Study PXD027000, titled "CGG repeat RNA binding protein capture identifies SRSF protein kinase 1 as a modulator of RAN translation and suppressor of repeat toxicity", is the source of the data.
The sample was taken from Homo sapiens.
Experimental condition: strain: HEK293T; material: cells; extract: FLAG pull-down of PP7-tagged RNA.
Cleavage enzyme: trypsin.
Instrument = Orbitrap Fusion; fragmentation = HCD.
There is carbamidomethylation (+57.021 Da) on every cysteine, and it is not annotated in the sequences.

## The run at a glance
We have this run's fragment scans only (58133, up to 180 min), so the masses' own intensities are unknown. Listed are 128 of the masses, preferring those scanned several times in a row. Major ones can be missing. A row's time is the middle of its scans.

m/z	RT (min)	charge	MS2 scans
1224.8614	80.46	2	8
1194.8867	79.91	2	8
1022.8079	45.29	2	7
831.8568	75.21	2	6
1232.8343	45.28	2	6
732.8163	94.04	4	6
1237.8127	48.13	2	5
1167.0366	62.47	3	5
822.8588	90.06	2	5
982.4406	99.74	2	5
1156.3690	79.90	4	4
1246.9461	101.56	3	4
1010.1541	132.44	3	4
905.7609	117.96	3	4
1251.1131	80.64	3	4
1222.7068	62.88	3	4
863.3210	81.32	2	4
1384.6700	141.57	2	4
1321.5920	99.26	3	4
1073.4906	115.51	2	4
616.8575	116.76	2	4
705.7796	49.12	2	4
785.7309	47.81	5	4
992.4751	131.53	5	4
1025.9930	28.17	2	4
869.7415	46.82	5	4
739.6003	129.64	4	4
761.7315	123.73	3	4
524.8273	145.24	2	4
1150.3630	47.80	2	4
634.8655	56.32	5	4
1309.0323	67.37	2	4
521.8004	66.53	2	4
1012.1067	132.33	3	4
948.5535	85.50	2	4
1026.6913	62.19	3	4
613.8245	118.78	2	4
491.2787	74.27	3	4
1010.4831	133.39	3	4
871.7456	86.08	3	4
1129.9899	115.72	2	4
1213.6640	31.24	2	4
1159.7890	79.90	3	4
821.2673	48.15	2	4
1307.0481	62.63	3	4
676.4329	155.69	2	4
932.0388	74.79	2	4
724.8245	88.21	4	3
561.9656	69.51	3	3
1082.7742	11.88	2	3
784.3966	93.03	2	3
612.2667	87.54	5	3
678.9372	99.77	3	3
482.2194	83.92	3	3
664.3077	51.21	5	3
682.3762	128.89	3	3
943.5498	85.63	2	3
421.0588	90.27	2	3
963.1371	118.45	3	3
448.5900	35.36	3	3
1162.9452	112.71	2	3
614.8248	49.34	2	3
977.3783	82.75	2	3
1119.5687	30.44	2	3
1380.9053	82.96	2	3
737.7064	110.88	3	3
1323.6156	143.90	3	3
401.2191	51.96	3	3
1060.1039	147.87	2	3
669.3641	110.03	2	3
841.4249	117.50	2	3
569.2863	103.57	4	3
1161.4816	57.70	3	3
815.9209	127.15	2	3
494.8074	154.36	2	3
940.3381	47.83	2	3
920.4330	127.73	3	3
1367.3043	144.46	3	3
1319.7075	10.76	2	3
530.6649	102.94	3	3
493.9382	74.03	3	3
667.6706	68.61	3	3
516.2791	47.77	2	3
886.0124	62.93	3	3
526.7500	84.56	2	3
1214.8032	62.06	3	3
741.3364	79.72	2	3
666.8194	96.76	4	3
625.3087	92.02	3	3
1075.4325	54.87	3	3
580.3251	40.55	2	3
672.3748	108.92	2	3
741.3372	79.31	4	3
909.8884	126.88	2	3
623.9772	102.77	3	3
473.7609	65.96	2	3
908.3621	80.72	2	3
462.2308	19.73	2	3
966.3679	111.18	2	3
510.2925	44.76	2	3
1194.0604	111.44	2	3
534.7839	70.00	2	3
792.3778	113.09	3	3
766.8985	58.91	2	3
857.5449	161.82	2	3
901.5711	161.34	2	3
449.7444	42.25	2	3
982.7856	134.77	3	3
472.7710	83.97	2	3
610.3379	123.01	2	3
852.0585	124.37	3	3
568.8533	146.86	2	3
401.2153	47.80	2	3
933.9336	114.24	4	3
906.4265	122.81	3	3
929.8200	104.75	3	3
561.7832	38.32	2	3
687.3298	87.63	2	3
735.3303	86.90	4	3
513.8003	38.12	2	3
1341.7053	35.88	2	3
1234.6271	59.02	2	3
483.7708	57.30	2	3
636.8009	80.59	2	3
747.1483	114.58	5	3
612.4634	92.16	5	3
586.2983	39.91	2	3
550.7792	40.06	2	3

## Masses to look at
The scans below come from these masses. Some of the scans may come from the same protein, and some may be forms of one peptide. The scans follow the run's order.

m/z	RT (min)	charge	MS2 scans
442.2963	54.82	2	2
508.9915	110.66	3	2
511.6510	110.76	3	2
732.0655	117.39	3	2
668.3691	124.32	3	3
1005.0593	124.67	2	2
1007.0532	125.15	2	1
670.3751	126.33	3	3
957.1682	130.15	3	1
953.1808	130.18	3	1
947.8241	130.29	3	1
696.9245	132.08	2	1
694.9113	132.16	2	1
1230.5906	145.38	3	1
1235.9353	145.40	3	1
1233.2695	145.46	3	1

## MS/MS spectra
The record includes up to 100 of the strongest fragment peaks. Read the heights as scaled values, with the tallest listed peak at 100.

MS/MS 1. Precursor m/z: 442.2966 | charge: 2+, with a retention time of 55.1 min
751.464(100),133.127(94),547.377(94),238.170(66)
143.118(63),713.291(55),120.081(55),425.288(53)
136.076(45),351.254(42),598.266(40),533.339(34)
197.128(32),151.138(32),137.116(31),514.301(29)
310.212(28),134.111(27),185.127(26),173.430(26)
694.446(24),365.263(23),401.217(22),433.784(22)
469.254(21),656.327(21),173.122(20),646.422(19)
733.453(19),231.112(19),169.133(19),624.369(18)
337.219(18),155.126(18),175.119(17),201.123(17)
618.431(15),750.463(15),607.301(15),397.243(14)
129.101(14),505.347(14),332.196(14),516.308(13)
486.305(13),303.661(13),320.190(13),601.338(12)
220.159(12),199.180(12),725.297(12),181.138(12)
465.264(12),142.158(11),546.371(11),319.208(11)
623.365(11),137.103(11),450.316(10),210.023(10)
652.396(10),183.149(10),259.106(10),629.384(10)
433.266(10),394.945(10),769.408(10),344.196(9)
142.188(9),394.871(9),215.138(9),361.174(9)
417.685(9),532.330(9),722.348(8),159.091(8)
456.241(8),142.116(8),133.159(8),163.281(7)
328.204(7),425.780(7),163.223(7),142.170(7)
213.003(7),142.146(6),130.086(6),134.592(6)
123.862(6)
Annotation: [(120.081, "Imm-F"), (133.127, "y1-18"), (134.111, "y1-17"), (151.138, "y1"), (173.122, "b2-17"), (220.159, "y2-18"), (238.170, "y2"), (310.212, "internal PVL"), (319.208, "b3-18"), (320.190, "b3-17"), (337.219, "b3"), (344.196, "internal FPV"), (351.254, "y3"), (397.243, "internal PVLS"), (401.217, "internal GFPV"), (433.784, "parent-17(2+)"), (505.347, "a5"), (516.308, "b5-17"), (533.339, "b5"), (547.377, "y5"), (618.431, "a6"), (646.422, "b6"), (694.446, "y6"), (733.453, "b7"), (751.464, "y7")]
Suggested sequence: K[+4.0251]GFPVLSK[+4.0251] (very high, 99%)
From: Protein arginine N-methyltransferase 5 (PRMT5, O14744)

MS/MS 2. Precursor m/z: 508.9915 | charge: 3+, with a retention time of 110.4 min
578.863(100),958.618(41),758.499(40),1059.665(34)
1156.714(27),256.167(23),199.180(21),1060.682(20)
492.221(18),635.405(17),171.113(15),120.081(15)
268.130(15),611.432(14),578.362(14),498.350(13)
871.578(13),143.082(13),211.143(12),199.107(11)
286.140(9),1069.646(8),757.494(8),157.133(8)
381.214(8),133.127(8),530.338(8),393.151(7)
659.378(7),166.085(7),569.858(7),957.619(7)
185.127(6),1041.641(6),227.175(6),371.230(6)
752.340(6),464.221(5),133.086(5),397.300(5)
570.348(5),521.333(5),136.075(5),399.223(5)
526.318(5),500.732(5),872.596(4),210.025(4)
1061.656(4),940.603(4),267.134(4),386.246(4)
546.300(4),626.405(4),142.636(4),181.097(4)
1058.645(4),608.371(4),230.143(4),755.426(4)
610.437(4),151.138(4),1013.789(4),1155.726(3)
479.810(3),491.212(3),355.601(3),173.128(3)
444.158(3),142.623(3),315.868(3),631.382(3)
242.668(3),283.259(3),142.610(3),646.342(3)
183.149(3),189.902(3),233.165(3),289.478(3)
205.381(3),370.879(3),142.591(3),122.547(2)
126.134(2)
Annotation: [(120.081, "Imm-F"), (133.127, "y1-18"), (143.082, "b2"), (151.138, "y1"), (157.133, "internal AI-28"), (171.113, "internal PT-28"), (181.097, "internal PT-18"), (183.149, "internal LP-28"), (185.127, "internal AI"), (199.107, "internal PT"), (199.180, "internal IL-28"), (211.143, "internal LP"), (227.175, "internal IL"), (256.167, "b3"), (268.130, "internal PTS-18"), (283.259, "y2"), (286.140, "internal PTS"), (397.300, "y3"), (399.223, "internal LPTS"), (479.810, "y8(2+)"), (498.350, "y4"), (521.333, "y9-18(2+)"), (530.338, "y9(2+)"), (569.858, "y10-18(2+)"), (570.348, "y10-17(2+)"), (578.863, "y10(2+)"), (611.432, "y5"), (626.405, "y11-18(2+)"), (635.405, "y11(2+)"), (659.378, "internal PTSIFL"), (758.499, "y6"), (871.578, "y7"), (940.603, "y8-18"), (958.618, "y8"), (1041.641, "y9-18"), (1059.665, "y9"), (1156.714, "y10")]
Suggested sequence: AAILPTSIFLTNK[+4.0251]K[+4.0251] (very high, 99%)
From: Protein arginine N-methyltransferase 5 (PRMT5, O14744)

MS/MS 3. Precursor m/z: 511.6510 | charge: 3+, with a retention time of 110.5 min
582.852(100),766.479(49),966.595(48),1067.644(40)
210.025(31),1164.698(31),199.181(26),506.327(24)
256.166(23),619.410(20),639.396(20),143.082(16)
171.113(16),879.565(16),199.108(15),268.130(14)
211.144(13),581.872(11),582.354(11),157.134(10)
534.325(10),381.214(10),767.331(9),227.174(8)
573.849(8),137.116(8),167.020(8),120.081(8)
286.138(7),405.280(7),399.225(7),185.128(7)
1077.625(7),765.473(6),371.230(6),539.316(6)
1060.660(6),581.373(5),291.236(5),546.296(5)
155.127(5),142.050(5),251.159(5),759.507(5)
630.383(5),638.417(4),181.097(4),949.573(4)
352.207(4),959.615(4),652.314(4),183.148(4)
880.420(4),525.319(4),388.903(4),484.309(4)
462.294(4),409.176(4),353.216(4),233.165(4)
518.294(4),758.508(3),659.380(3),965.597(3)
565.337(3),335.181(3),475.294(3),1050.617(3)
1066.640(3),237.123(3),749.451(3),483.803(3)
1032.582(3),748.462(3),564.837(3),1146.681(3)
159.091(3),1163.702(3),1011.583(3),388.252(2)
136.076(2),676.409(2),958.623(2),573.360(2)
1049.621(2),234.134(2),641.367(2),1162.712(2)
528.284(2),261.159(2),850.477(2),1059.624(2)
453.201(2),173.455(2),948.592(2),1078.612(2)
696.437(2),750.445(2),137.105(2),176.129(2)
Relative to scan 2, the neutral mass is about 7.98 Da heavier. Shared peaks include that scan's b2 and b3. Shifted by that mass: scan 2's y2 to 291.236, y3 to 405.280, y4 to 506.327, y5 to 619.410, y6 to 766.479.
Annotation: [(120.081, "Imm-F"), (137.116, "y1-18"), (143.082, "b2"), (155.127, "y1"), (157.134, "internal AI-28"), (171.113, "internal PT-28"), (181.097, "internal PT-18"), (183.148, "internal LP-28"), (185.128, "internal AI"), (199.108, "internal PT"), (199.181, "internal IL-28"), (211.144, "internal LP"), (227.174, "internal IL"), (233.165, "internal IF-28"), (251.159, "internal NK[+8.0142]"), (256.166, "b3"), (261.159, "internal IF"), (268.130, "internal PTS-18"), (286.138, "internal PTS"), (291.236, "y2"), (352.207, "internal TNK[+8.0142]"), (388.252, "y3-17"), (399.225, "internal LPTS"), (405.280, "y3"), (475.294, "y8-17(2+)"), (483.803, "y8(2+)"), (506.327, "y4"), (525.319, "y9-18(2+)"), (534.325, "y9(2+)"), (546.296, "internal PTSIF"), (573.849, "y10-18(2+)"), (582.852, "y10(2+)"), (619.410, "y5"), (630.383, "y11-18(2+)"), (639.396, "y11(2+)"), (659.380, "internal PTSIFL"), (748.462, "y6-18"), (749.451, "b8-18"), (766.479, "y6"), (879.565, "y7"), (948.592, "y8-18"), (949.573, "y8-17"), (966.595, "y8"), (1050.617, "y9-17"), (1067.644, "y9"), (1146.681, "y10-18"), (1164.698, "y10")]
Suggested sequence: AAILPTSIFLTNK[+8.0142]K[+8.0142] (very high, 99%)
From: Protein arginine N-methyltransferase 5 (PRMT5, O14744)

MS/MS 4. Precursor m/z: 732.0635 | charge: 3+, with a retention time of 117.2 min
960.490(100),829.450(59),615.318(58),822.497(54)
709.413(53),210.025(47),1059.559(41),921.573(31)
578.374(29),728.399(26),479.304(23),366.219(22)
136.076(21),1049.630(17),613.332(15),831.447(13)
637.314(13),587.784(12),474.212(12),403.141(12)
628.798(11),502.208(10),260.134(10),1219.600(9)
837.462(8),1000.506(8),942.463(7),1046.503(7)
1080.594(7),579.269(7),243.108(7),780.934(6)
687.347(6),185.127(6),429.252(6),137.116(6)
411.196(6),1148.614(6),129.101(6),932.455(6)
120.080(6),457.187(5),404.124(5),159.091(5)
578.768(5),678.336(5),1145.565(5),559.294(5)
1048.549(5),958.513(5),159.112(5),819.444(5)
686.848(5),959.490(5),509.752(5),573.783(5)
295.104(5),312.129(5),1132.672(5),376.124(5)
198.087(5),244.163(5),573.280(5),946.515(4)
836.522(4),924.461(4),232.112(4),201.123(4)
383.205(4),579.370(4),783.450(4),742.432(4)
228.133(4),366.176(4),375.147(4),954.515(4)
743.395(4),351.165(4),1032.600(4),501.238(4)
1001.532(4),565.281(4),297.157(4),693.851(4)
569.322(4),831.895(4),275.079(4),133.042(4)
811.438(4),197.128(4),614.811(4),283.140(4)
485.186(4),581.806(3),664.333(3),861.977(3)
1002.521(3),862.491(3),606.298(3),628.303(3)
Annotation: [(197.128, "b2"), (366.219, "y4"), (479.304, "y5"), (485.186, "internal PEEE"), (573.280, "b10(2+)"), (573.783, "b10(2+) 13C"), (578.374, "y6"), (628.303, "b11-18(2+)"), (628.798, "b11-17(2+)"), (637.314, "b11(2+)"), (678.336, "b12-17(2+)"), (686.848, "b12(2+)"), (687.347, "b12(2+) 13C"), (709.413, "y7"), (743.395, "b13(2+)"), (822.497, "y8"), (861.977, "y16-17(2+)"), (921.573, "y9"), (932.455, "b8"), (1032.600, "y10-17"), (1046.503, "b9"), (1049.630, "y10"), (1145.565, "b10")]
Suggested sequence: VPEEEK[+4.0251]DTNVQVLMVLGAGR[+6.0201] (very high, 99%)
From: Protein arginine N-methyltransferase 5 (PRMT5, O14744)

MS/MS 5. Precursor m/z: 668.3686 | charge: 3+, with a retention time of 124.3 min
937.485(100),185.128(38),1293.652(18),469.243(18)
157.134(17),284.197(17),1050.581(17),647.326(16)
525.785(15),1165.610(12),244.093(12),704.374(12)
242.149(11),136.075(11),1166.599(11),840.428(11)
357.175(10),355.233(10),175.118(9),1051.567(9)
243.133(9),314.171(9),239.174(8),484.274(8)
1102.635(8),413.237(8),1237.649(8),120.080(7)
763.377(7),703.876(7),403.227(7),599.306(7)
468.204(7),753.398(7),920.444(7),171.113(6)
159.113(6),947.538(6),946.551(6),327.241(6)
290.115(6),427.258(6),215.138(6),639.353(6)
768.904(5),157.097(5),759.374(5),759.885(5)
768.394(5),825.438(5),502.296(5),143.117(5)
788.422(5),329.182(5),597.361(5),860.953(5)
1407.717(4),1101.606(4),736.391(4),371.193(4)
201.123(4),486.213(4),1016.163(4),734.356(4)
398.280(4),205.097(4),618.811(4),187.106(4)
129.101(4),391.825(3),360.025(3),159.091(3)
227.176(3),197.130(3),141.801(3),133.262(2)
Annotation: [(143.117, "internal AV-28"), (157.134, "a2"), (171.113, "internal AV"), (175.118, "y1"), (185.128, "b2"), (215.138, "internal LE-28"), (242.149, "internal AVA"), (243.133, "internal LE"), (244.093, "internal GAD"), (284.197, "b3"), (314.171, "internal ALE"), (327.241, "a4"), (355.233, "b4"), (357.175, "internal IGAD"), (371.193, "internal EIGA"), (403.227, "y3"), (413.237, "internal VALE"), (469.243, "y8(2+)"), (502.296, "y4"), (525.785, "y9(2+)"), (597.361, "b6"), (618.811, "y11(2+)"), (639.353, "y5"), (647.326, "y12(2+)"), (703.876, "y13(2+)"), (704.374, "y13(2+) 13C"), (753.398, "y6"), (759.885, "y14-17(2+)"), (768.394, "y14(2+)"), (840.428, "y7"), (920.444, "y8-17"), (937.485, "y8"), (1050.581, "y9"), (1165.610, "y10"), (1293.652, "y12")]
Suggested sequence: IAVALEIGADLPSNHVIDR (very high, 99%)
From: Protein arginine N-methyltransferase 5 (PRMT5, O14744)

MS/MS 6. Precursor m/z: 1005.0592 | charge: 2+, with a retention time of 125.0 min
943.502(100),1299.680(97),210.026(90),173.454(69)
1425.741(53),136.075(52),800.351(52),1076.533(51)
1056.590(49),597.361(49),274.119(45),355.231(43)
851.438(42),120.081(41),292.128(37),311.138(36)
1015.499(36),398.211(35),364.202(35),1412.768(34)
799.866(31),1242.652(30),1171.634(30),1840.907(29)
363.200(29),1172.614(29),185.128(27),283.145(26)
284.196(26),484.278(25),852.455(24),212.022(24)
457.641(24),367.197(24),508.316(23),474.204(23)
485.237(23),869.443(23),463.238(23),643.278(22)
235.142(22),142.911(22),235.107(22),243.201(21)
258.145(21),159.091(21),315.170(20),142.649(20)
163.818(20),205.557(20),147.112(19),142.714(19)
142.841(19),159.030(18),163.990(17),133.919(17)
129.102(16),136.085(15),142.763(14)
Against scan 5, this peptide measures about 6.02 Da heavier. Recurring here: scan 5's b2, b3, b4 and b6. Moved by the same mass: scan 5's y4 to 508.316, y8 to 943.502, y9 to 1056.590, y10 to 1171.634, y12 to 1299.680.
Annotation: [(185.128, "b2"), (284.196, "b3"), (355.231, "b4"), (508.316, "y4"), (597.361, "b6"), (943.502, "y8"), (1056.590, "y9"), (1171.634, "y10"), (1242.652, "y11"), (1299.680, "y12"), (1412.768, "y13")]
Suggested sequence: IAVALEIGADLPSNHVIDR[+6.0201] (very high, 99%)
From: Protein arginine N-methyltransferase 5 (PRMT5, O14744)

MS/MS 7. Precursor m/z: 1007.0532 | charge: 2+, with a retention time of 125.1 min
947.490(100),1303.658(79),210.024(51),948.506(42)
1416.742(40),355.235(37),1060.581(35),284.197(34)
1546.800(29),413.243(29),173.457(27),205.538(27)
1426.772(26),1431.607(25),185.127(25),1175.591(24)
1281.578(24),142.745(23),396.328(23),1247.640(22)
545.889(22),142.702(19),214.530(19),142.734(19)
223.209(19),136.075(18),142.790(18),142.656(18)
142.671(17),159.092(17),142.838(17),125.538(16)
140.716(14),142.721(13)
Compared with scan 5, this peptide measures about 10.01 Da heavier. Shared peaks include that scan's b2, b3 and b4. Shifted by that mass: that scan's y3 to 413.243, y8 to 947.490, y9 to 1060.581, y12 to 1303.658.
Annotation: [(185.127, "b2"), (284.197, "b3"), (355.235, "b4"), (413.243, "y3"), (947.490, "y8"), (1060.581, "y9"), (1175.591, "y10"), (1303.658, "y12"), (1416.742, "y13")]
Suggested sequence: IAVALEIGADLPSNHVIDR[+10.0083] (very high, 99%)
From: Protein arginine N-methyltransferase 5 (PRMT5, O14744)

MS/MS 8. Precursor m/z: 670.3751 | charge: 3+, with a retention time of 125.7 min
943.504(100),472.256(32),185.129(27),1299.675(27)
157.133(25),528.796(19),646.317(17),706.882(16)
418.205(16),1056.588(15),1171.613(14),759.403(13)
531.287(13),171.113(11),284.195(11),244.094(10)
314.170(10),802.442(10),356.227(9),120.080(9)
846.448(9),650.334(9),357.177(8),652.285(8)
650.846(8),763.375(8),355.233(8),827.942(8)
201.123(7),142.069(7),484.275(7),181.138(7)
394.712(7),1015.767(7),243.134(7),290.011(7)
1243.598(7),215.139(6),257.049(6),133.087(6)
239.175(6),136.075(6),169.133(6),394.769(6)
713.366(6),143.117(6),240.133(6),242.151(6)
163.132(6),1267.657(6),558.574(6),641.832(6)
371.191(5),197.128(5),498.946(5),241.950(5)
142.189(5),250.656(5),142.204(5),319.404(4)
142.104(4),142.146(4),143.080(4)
The same neutral mass as scan 6, at another charge. Shared peaks include that scan's b2, b3, b4, y8, y9, y10 and y12.
Annotation: [(143.117, "internal AV-28"), (157.133, "a2"), (171.113, "internal AV"), (181.138, "y1"), (185.129, "b2"), (215.139, "internal LE-28"), (242.151, "internal AVA"), (243.134, "internal LE"), (244.094, "internal GAD"), (284.195, "b3"), (314.170, "internal ALE"), (355.233, "b4"), (357.177, "internal IGAD"), (371.191, "internal EIGA"), (472.256, "y8(2+)"), (528.796, "y9(2+)"), (641.832, "y12-17(2+)"), (650.334, "y12(2+)"), (706.882, "y13(2+)"), (827.942, "y15(2+)"), (846.448, "y7"), (943.504, "y8"), (1056.588, "y9"), (1171.613, "y10"), (1299.675, "y12")]
Suggested sequence: IAVALEIGADLPSNHVIDR[+6.0201] (very high, 99%)
From: Protein arginine N-methyltransferase 5 (PRMT5, O14744)

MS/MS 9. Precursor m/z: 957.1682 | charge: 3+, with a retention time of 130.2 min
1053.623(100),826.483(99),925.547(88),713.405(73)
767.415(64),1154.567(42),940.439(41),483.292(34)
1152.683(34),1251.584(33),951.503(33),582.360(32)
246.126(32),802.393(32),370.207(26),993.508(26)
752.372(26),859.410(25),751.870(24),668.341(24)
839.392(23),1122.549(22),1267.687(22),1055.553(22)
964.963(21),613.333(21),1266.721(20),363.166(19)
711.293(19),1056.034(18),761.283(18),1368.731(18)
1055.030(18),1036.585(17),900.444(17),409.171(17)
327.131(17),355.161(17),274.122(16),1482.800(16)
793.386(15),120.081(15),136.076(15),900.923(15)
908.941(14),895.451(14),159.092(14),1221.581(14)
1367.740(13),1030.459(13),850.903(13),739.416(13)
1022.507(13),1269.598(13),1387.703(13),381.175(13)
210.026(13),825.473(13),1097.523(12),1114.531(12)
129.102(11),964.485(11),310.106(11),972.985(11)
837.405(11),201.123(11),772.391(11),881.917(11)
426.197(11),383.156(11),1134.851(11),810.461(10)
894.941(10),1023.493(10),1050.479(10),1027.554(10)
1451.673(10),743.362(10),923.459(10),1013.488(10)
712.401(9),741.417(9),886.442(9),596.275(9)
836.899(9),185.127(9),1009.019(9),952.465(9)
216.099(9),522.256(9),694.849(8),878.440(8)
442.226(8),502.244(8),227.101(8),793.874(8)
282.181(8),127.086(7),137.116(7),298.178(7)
Annotation: [(185.127, "y1"), (216.099, "internal TN"), (227.101, "internal PE"), (246.126, "a2"), (274.122, "b2"), (370.207, "y4"), (483.292, "y5"), (582.360, "y6"), (668.341, "b5"), (713.405, "y7"), (739.416, "a6"), (743.362, "b12-17(2+)"), (751.870, "b12(2+)"), (752.372, "b12(2+) 13C"), (767.415, "b6"), (793.386, "b13-18(2+)"), (793.874, "b13-17(2+)"), (802.393, "b13(2+)"), (826.483, "y8"), (850.903, "b14-17(2+)"), (859.410, "b14(2+)"), (900.444, "b15-17(2+)"), (908.941, "b15(2+)"), (925.547, "y9"), (951.503, "parent-17(3+)"), (972.985, "b16(2+)"), (993.508, "b8"), (1022.507, "b17(2+)"), (1036.585, "y10-17"), (1053.623, "y10"), (1122.549, "b9"), (1152.683, "y11"), (1251.584, "b10"), (1266.721, "y12"), (1387.703, "b11"), (1482.800, "y14")]
Suggested sequence: CLLDR[+10.0083]VPEEEK[+8.0142]DTNVQVLMVLGAGR[+10.0083] (very high, 99%)
From: Protein arginine N-methyltransferase 5 (PRMT5, O14744)

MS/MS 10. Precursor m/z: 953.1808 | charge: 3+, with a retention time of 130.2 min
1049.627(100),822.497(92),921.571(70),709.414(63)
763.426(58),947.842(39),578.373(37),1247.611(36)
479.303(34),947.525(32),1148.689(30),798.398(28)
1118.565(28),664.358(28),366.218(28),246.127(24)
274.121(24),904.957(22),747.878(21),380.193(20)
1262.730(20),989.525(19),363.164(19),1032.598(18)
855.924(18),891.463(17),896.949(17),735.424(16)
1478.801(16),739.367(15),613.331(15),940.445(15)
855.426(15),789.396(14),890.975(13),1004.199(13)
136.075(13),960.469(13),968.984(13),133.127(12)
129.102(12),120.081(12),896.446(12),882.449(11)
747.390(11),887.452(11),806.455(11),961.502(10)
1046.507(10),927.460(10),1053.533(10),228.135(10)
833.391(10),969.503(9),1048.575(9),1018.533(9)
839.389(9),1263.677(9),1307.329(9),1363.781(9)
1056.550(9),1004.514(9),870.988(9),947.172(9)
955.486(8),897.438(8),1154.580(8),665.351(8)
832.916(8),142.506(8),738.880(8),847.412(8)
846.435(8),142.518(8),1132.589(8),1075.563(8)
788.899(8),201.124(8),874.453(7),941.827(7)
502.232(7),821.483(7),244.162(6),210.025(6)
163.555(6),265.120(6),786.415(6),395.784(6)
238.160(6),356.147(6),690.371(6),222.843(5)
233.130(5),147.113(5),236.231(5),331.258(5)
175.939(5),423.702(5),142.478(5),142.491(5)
Compared with scan 4, the neutral mass is about 663.35 Da heavier. Shared peaks include that scan's y4, y5, y6, y7, y8, y9 and y10. Moved by the same mass, divided by the ion's charge: scan 4's b10(2+) to 904.957 (b15(2+) here), b11(2+) to 968.984 (b16(2+) here), b12(2+) to 1018.533 (b17(2+) here).
Annotation: [(228.135, "internal VQ"), (238.160, "y2"), (246.127, "a2"), (274.121, "b2"), (356.147, "internal PEE"), (366.218, "y4"), (479.303, "y5"), (502.232, "b4"), (578.373, "y6"), (664.358, "b5"), (690.371, "b11(2+)"), (709.414, "y7"), (735.424, "a6"), (738.880, "b12-18(2+)"), (739.367, "b12-17(2+)"), (747.878, "b12(2+)"), (763.426, "b6"), (789.396, "b13-18(2+)"), (798.398, "b13(2+)"), (822.497, "y8"), (846.435, "b14-18(2+)"), (855.426, "b14(2+)"), (855.924, "b14(2+) 13C"), (896.446, "b15-17(2+)"), (896.949, "b15-17(2+) 13C"), (904.957, "b15(2+)"), (921.571, "y9"), (947.172, "parent-18(3+)"), (960.469, "b16-17(2+)"), (968.984, "b16(2+)"), (989.525, "b8"), (1018.533, "b17(2+)"), (1032.598, "y10-17"), (1049.627, "y10"), (1118.565, "b9"), (1148.689, "y11"), (1247.611, "b10"), (1262.730, "y12"), (1363.781, "y13"), (1478.801, "y14")]
Suggested sequence: CLLDR[+6.0201]VPEEEK[+4.0251]DTNVQVLMVLGAGR[+6.0201] (very high, 99%)
From: Protein arginine N-methyltransferase 5 (PRMT5, O14744)

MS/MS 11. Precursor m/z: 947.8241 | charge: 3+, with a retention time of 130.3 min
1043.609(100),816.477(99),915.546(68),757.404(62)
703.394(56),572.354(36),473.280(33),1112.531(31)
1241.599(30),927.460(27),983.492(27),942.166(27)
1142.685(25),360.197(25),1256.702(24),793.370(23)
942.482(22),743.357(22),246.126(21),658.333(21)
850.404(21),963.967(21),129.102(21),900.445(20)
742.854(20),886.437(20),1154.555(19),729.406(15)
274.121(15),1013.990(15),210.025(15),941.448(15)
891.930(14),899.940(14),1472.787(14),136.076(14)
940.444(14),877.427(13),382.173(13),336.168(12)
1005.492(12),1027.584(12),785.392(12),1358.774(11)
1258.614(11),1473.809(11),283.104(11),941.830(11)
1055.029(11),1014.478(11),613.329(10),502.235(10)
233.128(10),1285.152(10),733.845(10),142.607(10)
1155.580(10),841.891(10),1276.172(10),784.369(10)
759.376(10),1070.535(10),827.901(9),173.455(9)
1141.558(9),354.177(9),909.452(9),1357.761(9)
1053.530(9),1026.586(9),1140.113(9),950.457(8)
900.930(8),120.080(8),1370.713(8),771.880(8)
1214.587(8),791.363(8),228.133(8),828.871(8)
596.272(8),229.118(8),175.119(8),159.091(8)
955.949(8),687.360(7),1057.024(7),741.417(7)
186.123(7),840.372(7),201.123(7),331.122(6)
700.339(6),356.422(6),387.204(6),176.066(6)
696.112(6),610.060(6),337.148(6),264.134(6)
Annotation: [(175.119, "y1"), (201.123, "internal LD-28"), (228.133, "internal VQ"), (229.118, "internal LD"), (246.126, "a2"), (274.121, "b2"), (331.122, "internal DTN"), (360.197, "y4"), (387.204, "b3"), (473.280, "y5"), (502.235, "b4"), (572.354, "y6"), (658.333, "b5"), (703.394, "y7"), (729.406, "a6"), (733.845, "b12-18(2+)"), (742.854, "b12(2+)"), (743.357, "b12(2+) 13C"), (757.404, "b6"), (784.369, "b13-18(2+)"), (793.370, "b13(2+)"), (816.477, "y8"), (841.891, "b14-17(2+)"), (850.404, "b14(2+)"), (899.940, "b15(2+)"), (900.445, "b15(2+) 13C"), (915.546, "y9"), (941.830, "parent-18(3+)"), (942.166, "parent-17(3+)"), (963.967, "b16(2+)"), (983.492, "b8"), (1026.586, "y10-17"), (1043.609, "y10"), (1112.531, "b9"), (1142.685, "y11"), (1241.599, "b10"), (1256.702, "y12"), (1276.172, "y23-17(2+)"), (1357.761, "y13"), (1358.774, "y13 13C"), (1472.787, "y14")]
Suggested sequence: CLLDRVPEEEKDTNVQVLMVLGAGR (very high, 99%)
From: Protein arginine N-methyltransferase 5 (PRMT5, O14744)

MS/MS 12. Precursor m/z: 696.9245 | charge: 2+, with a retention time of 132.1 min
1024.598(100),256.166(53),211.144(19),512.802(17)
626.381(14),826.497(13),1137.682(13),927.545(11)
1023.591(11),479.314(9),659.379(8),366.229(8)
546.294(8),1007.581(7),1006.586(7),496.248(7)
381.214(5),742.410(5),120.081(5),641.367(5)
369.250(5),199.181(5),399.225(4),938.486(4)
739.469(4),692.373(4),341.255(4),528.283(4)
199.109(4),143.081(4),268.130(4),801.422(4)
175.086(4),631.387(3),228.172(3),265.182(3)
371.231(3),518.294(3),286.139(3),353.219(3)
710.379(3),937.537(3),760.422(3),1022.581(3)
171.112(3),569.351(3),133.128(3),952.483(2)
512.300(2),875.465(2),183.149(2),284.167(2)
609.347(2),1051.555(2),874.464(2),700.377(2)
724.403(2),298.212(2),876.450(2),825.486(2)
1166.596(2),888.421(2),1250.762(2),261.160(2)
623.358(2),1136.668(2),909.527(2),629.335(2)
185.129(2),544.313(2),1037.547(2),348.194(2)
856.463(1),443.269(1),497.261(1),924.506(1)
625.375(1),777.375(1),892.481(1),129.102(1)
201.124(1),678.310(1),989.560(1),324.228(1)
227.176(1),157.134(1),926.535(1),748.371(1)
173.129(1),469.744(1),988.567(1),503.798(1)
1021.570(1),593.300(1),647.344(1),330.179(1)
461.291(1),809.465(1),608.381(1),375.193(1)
Relative to scan 2, the neutral mass is about 132.12 Da lighter. The peaks in common include that scan's b2 and b3. Moved by the same mass: that scan's y3 to 265.182 (y2 here), y4 to 366.229 (y3 here), y5 to 479.314 (y4 here), y6 to 626.381 (y5 here), y7 to 739.469 (y6 here).
Annotation: [(120.081, "Imm-F"), (133.128, "y1-18"), (143.081, "b2"), (157.134, "internal AI-28"), (171.112, "internal PT-28"), (173.129, "internal SI-28"), (183.149, "internal LP-28"), (185.129, "internal AI"), (199.109, "internal PT"), (199.181, "internal IL-28"), (201.124, "internal SI"), (211.144, "internal LP"), (227.176, "internal IL"), (228.172, "a3"), (256.166, "b3"), (261.160, "internal IF"), (265.182, "y2"), (268.130, "internal PTS-18"), (286.139, "internal PTS"), (298.212, "internal AIL"), (324.228, "internal ILP"), (330.179, "internal SIF-18"), (341.255, "a4"), (348.194, "internal SIF"), (366.229, "y3"), (369.250, "b4"), (399.225, "internal LPTS"), (479.314, "y4"), (503.798, "y9-18(2+)"), (512.802, "y9(2+)"), (546.294, "internal PTSIF"), (626.381, "y5"), (659.379, "internal PTSIFL"), (739.469, "y6"), (809.465, "y7-17"), (826.497, "y7"), (909.527, "y8-18"), (927.545, "y8"), (1006.586, "y9-18"), (1007.581, "y9-17"), (1024.598, "y9"), (1137.682, "y10"), (1250.762, "y11")]
Suggested sequence: AAILPTSIFLTNK[+4.0251] (very high, 99%)
From: Protein arginine N-methyltransferase 5 (PRMT5, O14744)

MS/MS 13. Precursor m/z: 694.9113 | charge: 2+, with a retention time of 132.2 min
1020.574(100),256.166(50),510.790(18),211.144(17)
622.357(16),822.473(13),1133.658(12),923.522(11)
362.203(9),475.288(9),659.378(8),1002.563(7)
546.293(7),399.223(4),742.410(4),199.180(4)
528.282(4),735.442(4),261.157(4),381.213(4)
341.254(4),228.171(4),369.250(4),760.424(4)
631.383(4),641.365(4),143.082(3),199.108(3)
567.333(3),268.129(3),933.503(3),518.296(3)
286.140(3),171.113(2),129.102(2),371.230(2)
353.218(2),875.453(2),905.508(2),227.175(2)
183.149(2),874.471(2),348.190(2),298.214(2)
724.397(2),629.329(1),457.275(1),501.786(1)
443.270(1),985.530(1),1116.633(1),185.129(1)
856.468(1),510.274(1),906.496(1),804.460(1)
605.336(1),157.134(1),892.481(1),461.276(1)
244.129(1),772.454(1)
Against scan 12, this peptide measures about 4.03 Da lighter. Shared peaks include scan 12's b2, b3 and b4. Shifted by that mass: that scan's y2 to 261.157, y3 to 362.203, y4 to 475.288, y5 to 622.357, y6 to 735.442.
Annotation: [(129.102, "y1-18"), (143.082, "b2"), (157.134, "internal AI-28"), (171.113, "internal PT-28"), (183.149, "internal LP-28"), (185.129, "internal AI"), (199.108, "internal PT"), (199.180, "internal IL-28"), (211.144, "internal LP"), (227.175, "internal IL"), (228.171, "a3"), (244.129, "y2-17"), (256.166, "b3"), (261.157, "y2"), (268.129, "internal PTS-18"), (286.140, "internal PTS"), (298.214, "internal AIL"), (341.254, "a4"), (348.190, "internal SIF"), (362.203, "y3"), (369.250, "b4"), (399.223, "internal LPTS"), (457.275, "y4-18"), (461.276, "internal SIFL"), (475.288, "y4"), (501.786, "y9-18(2+)"), (510.790, "y9(2+)"), (546.293, "internal PTSIF"), (567.333, "y10(2+)"), (622.357, "y5"), (659.378, "internal PTSIFL"), (735.442, "y6"), (804.460, "y7-18"), (822.473, "y7"), (905.508, "y8-18"), (906.496, "y8-17"), (923.522, "y8"), (1002.563, "y9-18"), (1020.574, "y9"), (1116.633, "y10-17"), (1133.658, "y10")]
Suggested sequence: AAILPTSIFLTNK (very high, 99%)
From: Protein arginine N-methyltransferase 5 (PRMT5, O14744)

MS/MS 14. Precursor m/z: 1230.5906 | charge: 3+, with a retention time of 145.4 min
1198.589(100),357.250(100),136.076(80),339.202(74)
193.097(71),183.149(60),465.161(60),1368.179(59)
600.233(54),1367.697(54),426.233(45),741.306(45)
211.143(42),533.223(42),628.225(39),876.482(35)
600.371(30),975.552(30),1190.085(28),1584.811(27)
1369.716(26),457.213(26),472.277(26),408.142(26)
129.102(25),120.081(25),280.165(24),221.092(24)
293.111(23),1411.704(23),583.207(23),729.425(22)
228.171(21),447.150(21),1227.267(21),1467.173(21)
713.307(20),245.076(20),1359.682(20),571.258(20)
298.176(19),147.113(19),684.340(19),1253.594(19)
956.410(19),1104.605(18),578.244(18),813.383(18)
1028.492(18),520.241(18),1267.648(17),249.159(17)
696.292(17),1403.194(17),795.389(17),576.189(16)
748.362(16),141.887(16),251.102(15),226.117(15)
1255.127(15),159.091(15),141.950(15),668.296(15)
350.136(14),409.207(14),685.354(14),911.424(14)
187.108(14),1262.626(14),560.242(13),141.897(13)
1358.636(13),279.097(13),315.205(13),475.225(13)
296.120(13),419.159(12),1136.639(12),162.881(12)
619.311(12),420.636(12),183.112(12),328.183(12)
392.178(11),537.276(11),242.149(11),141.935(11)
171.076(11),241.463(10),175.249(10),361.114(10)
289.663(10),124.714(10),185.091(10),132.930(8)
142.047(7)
Annotation: [(120.081, "Imm-F"), (129.102, "y1-18"), (136.076, "Imm-Y"), (147.113, "y1"), (193.097, "a2"), (221.092, "b2"), (280.165, "internal SPL-18"), (298.176, "internal SPL"), (339.202, "internal PLQ"), (350.136, "b3"), (357.250, "y3"), (408.142, "internal YED"), (426.233, "internal LQSP"), (447.150, "b4-18"), (457.213, "internal PLMD"), (465.161, "b4"), (472.277, "y4"), (520.241, "internal DYLQ"), (571.258, "internal PLMDN"), (600.233, "a5"), (600.371, "y5"), (628.225, "b5"), (684.340, "internal PLMDNL"), (729.425, "y6"), (741.306, "b6"), (876.482, "y7"), (956.410, "b8"), (975.552, "y8"), (1104.605, "y9"), (1190.085, "y20-17(2+)"), (1198.589, "y20(2+)"), (1253.594, "y21-18(2+)"), (1262.626, "y21(2+)"), (1267.648, "y10"), (1367.697, "y23(2+)")]
Suggested sequence: GYEDYLQSPLQPLMDNLESQTYEVFEKDPIK (very high, 99%)
From: Protein arginine N-methyltransferase 5 (PRMT5, O14744)

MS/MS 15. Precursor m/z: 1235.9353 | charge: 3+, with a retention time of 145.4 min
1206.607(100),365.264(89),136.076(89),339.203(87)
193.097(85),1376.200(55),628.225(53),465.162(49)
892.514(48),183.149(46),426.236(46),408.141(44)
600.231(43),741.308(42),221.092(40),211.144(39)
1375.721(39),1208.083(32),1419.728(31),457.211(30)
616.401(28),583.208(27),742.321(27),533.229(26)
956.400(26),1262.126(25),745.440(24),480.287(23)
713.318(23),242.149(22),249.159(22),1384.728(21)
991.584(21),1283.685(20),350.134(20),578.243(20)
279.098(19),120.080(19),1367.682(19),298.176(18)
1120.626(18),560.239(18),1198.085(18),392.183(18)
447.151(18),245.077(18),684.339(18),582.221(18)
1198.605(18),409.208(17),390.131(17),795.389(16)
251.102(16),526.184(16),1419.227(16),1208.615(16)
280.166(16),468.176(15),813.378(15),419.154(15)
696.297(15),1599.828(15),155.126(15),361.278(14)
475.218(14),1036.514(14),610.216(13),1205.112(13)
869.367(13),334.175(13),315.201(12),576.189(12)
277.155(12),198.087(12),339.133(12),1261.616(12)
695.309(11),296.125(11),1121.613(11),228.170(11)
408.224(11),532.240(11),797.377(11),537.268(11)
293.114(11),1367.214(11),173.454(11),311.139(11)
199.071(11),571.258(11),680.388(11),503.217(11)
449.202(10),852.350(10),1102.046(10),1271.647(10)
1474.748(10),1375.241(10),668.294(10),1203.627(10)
Relative to scan 14, the neutral mass is about 16.03 Da heavier. Recurring here: scan 14's b2, b3, b4, b5, b6 and b8. Shifted by that mass: scan 14's y5 to 616.401, y7 to 892.514, y8 to 991.584, y9 to 1120.626, y10 to 1283.685.
Annotation: [(120.080, "Imm-F"), (136.076, "Imm-Y"), (155.126, "y1"), (183.149, "internal PL-28"), (193.097, "a2"), (211.144, "internal PL"), (221.092, "b2"), (242.149, "internal LQ"), (245.077, "internal ED"), (249.159, "internal YL-28"), (251.102, "internal DY-28"), (277.155, "internal YL"), (279.098, "internal DY"), (280.166, "internal SPL-18"), (293.114, "internal YE"), (298.176, "internal SPL"), (339.203, "internal PLQ"), (350.134, "b3"), (365.264, "y3"), (390.131, "internal YED-18"), (392.183, "internal DYL"), (408.141, "internal YED"), (426.236, "internal LQSP"), (447.151, "b4-18"), (457.211, "internal PLMD"), (465.162, "b4"), (480.287, "y4"), (571.258, "internal PLMDN"), (600.231, "a5"), (610.216, "b5-18"), (616.401, "y5"), (628.225, "b5"), (684.339, "internal PLMDNL"), (713.318, "a6"), (741.308, "b6"), (745.440, "y6"), (852.350, "b7-17"), (869.367, "b7"), (892.514, "y7"), (956.400, "b8"), (991.584, "y8"), (1120.626, "y9"), (1198.085, "y20-17(2+)"), (1206.607, "y20(2+)"), (1261.616, "y21-18(2+)"), (1262.126, "y21-17(2+)"), (1283.685, "y10"), (1375.721, "y23(2+)"), (1384.728, "y11"), (1419.227, "y24(2+)"), (1419.728, "y24(2+) 13C"), (1474.748, "y25-17(2+)"), (1599.828, "y13")]
Suggested sequence: GYEDYLQSPLQPLMDNLESQTYEVFEK[+8.0142]DPIK[+8.0142] (very high, 99%)
From: Protein arginine N-methyltransferase 5 (PRMT5, O14744)

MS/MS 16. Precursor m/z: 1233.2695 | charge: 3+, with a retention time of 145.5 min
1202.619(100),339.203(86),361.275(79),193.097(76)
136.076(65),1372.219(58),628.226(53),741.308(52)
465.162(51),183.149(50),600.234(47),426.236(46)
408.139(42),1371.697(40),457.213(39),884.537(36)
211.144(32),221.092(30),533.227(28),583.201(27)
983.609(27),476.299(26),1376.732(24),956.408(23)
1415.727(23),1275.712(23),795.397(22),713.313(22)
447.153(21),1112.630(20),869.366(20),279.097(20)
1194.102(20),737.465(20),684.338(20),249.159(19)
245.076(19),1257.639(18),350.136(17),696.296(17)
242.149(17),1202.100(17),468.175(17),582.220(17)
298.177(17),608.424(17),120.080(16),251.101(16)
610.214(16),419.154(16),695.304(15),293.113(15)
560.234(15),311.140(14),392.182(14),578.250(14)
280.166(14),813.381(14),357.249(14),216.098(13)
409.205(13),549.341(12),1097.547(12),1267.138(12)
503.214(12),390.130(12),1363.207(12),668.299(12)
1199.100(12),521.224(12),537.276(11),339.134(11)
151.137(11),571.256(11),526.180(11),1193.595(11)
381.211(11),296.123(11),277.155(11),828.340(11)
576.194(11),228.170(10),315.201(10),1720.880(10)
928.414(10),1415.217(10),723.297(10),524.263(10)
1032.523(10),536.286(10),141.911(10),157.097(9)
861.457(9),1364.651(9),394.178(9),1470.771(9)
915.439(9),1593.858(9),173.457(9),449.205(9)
Relative to scan 14, the neutral mass is about 8.04 Da heavier. The peaks in common include that scan's b2, b3, b4, b5, b6 and b8. Moved by the same mass: that scan's y6 to 737.465, y7 to 884.537, y8 to 983.609, y9 to 1112.630, y10 to 1275.712.
Annotation: [(120.080, "Imm-F"), (136.076, "Imm-Y"), (151.137, "y1"), (183.149, "internal PL-28"), (193.097, "a2"), (211.144, "internal PL"), (216.098, "internal QS"), (221.092, "b2"), (242.149, "internal LQ"), (245.076, "internal ED"), (249.159, "internal YL-28"), (251.101, "internal DY-28"), (277.155, "internal YL"), (279.097, "internal DY"), (280.166, "internal SPL-18"), (293.113, "internal YE"), (298.177, "internal SPL"), (339.203, "internal PLQ"), (350.136, "b3"), (361.275, "y3"), (390.130, "internal YED-18"), (392.182, "internal DYL"), (408.139, "internal YED"), (426.236, "internal LQSP"), (447.153, "b4-18"), (457.213, "internal PLMD"), (465.162, "b4"), (476.299, "y4"), (521.224, "internal EDYL"), (524.263, "internal FEK[+4.0251]D"), (549.341, "internal PLQPL"), (571.256, "internal PLMDN"), (600.234, "a5"), (608.424, "y5"), (610.214, "b5-18"), (628.226, "b5"), (684.338, "internal PLMDNL"), (713.313, "a6"), (723.297, "b6-18"), (737.465, "y6"), (741.308, "b6"), (869.366, "b7"), (884.537, "y7"), (956.408, "b8"), (983.609, "y8"), (1097.547, "y18(2+)"), (1112.630, "y9"), (1193.595, "y20-18(2+)"), (1194.102, "y20-17(2+)"), (1202.619, "y20(2+)"), (1257.639, "y21-18(2+)"), (1275.712, "y10"), (1363.207, "y23-17(2+)"), (1371.697, "y23(2+)"), (1376.732, "y11"), (1415.217, "y24(2+)"), (1415.727, "y24(2+) 13C"), (1470.771, "y25-17(2+)"), (1720.880, "y14")]
Suggested sequence: GYEDYLQSPLQPLMDNLESQTYEVFEK[+4.0251]DPIK[+4.0251] (very high, 99%)
From: Protein arginine N-methyltransferase 5 (PRMT5, O14744)

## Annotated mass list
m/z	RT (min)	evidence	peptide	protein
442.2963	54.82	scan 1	K[+4.0251]GFPVLSK[+4.0251]	PRMT5
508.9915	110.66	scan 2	AAILPTSIFLTNK[+4.0251]K[+4.0251]	PRMT5
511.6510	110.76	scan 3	AAILPTSIFLTNK[+8.0142]K[+8.0142]	PRMT5
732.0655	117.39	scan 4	VPEEEK[+4.0251]DTNVQVLMVLGAGR[+6.0201]	PRMT5
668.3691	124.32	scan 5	IAVALEIGADLPSNHVIDR	PRMT5
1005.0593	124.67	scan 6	IAVALEIGADLPSNHVIDR[+6.0201]	PRMT5
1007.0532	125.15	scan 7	IAVALEIGADLPSNHVIDR[+10.0083]	PRMT5
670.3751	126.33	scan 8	IAVALEIGADLPSNHVIDR[+6.0201]	PRMT5
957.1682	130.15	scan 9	CLLDR[+10.0083]VPEEEK[+8.0142]DTNVQVLMVLGAGR[+10.0083]	PRMT5
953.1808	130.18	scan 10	CLLDR[+6.0201]VPEEEK[+4.0251]DTNVQVLMVLGAGR[+6.0201]	PRMT5
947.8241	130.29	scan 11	CLLDRVPEEEKDTNVQVLMVLGAGR	PRMT5
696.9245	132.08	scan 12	AAILPTSIFLTNK[+4.0251]	PRMT5
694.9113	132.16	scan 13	AAILPTSIFLTNK	PRMT5
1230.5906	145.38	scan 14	GYEDYLQSPLQPLMDNLESQTYEVFEKDPIK	PRMT5
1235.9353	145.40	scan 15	GYEDYLQSPLQPLMDNLESQTYEVFEK[+8.0142]DPIK[+8.0142]	PRMT5
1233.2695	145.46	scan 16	GYEDYLQSPLQPLMDNLESQTYEVFEK[+4.0251]DPIK[+4.0251]	PRMT5

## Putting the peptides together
- Scans 1, 2, 3, 4, 5, 6, 7, 8, 9, 10, 11, 12, 13, 14, 15 and 16: 7 peptides of Protein arginine N-methyltransferase 5 (PRMT5, O14744). These scans cover residues 202-220, 228-248, 303-333 and 344-368 of its 637 residues.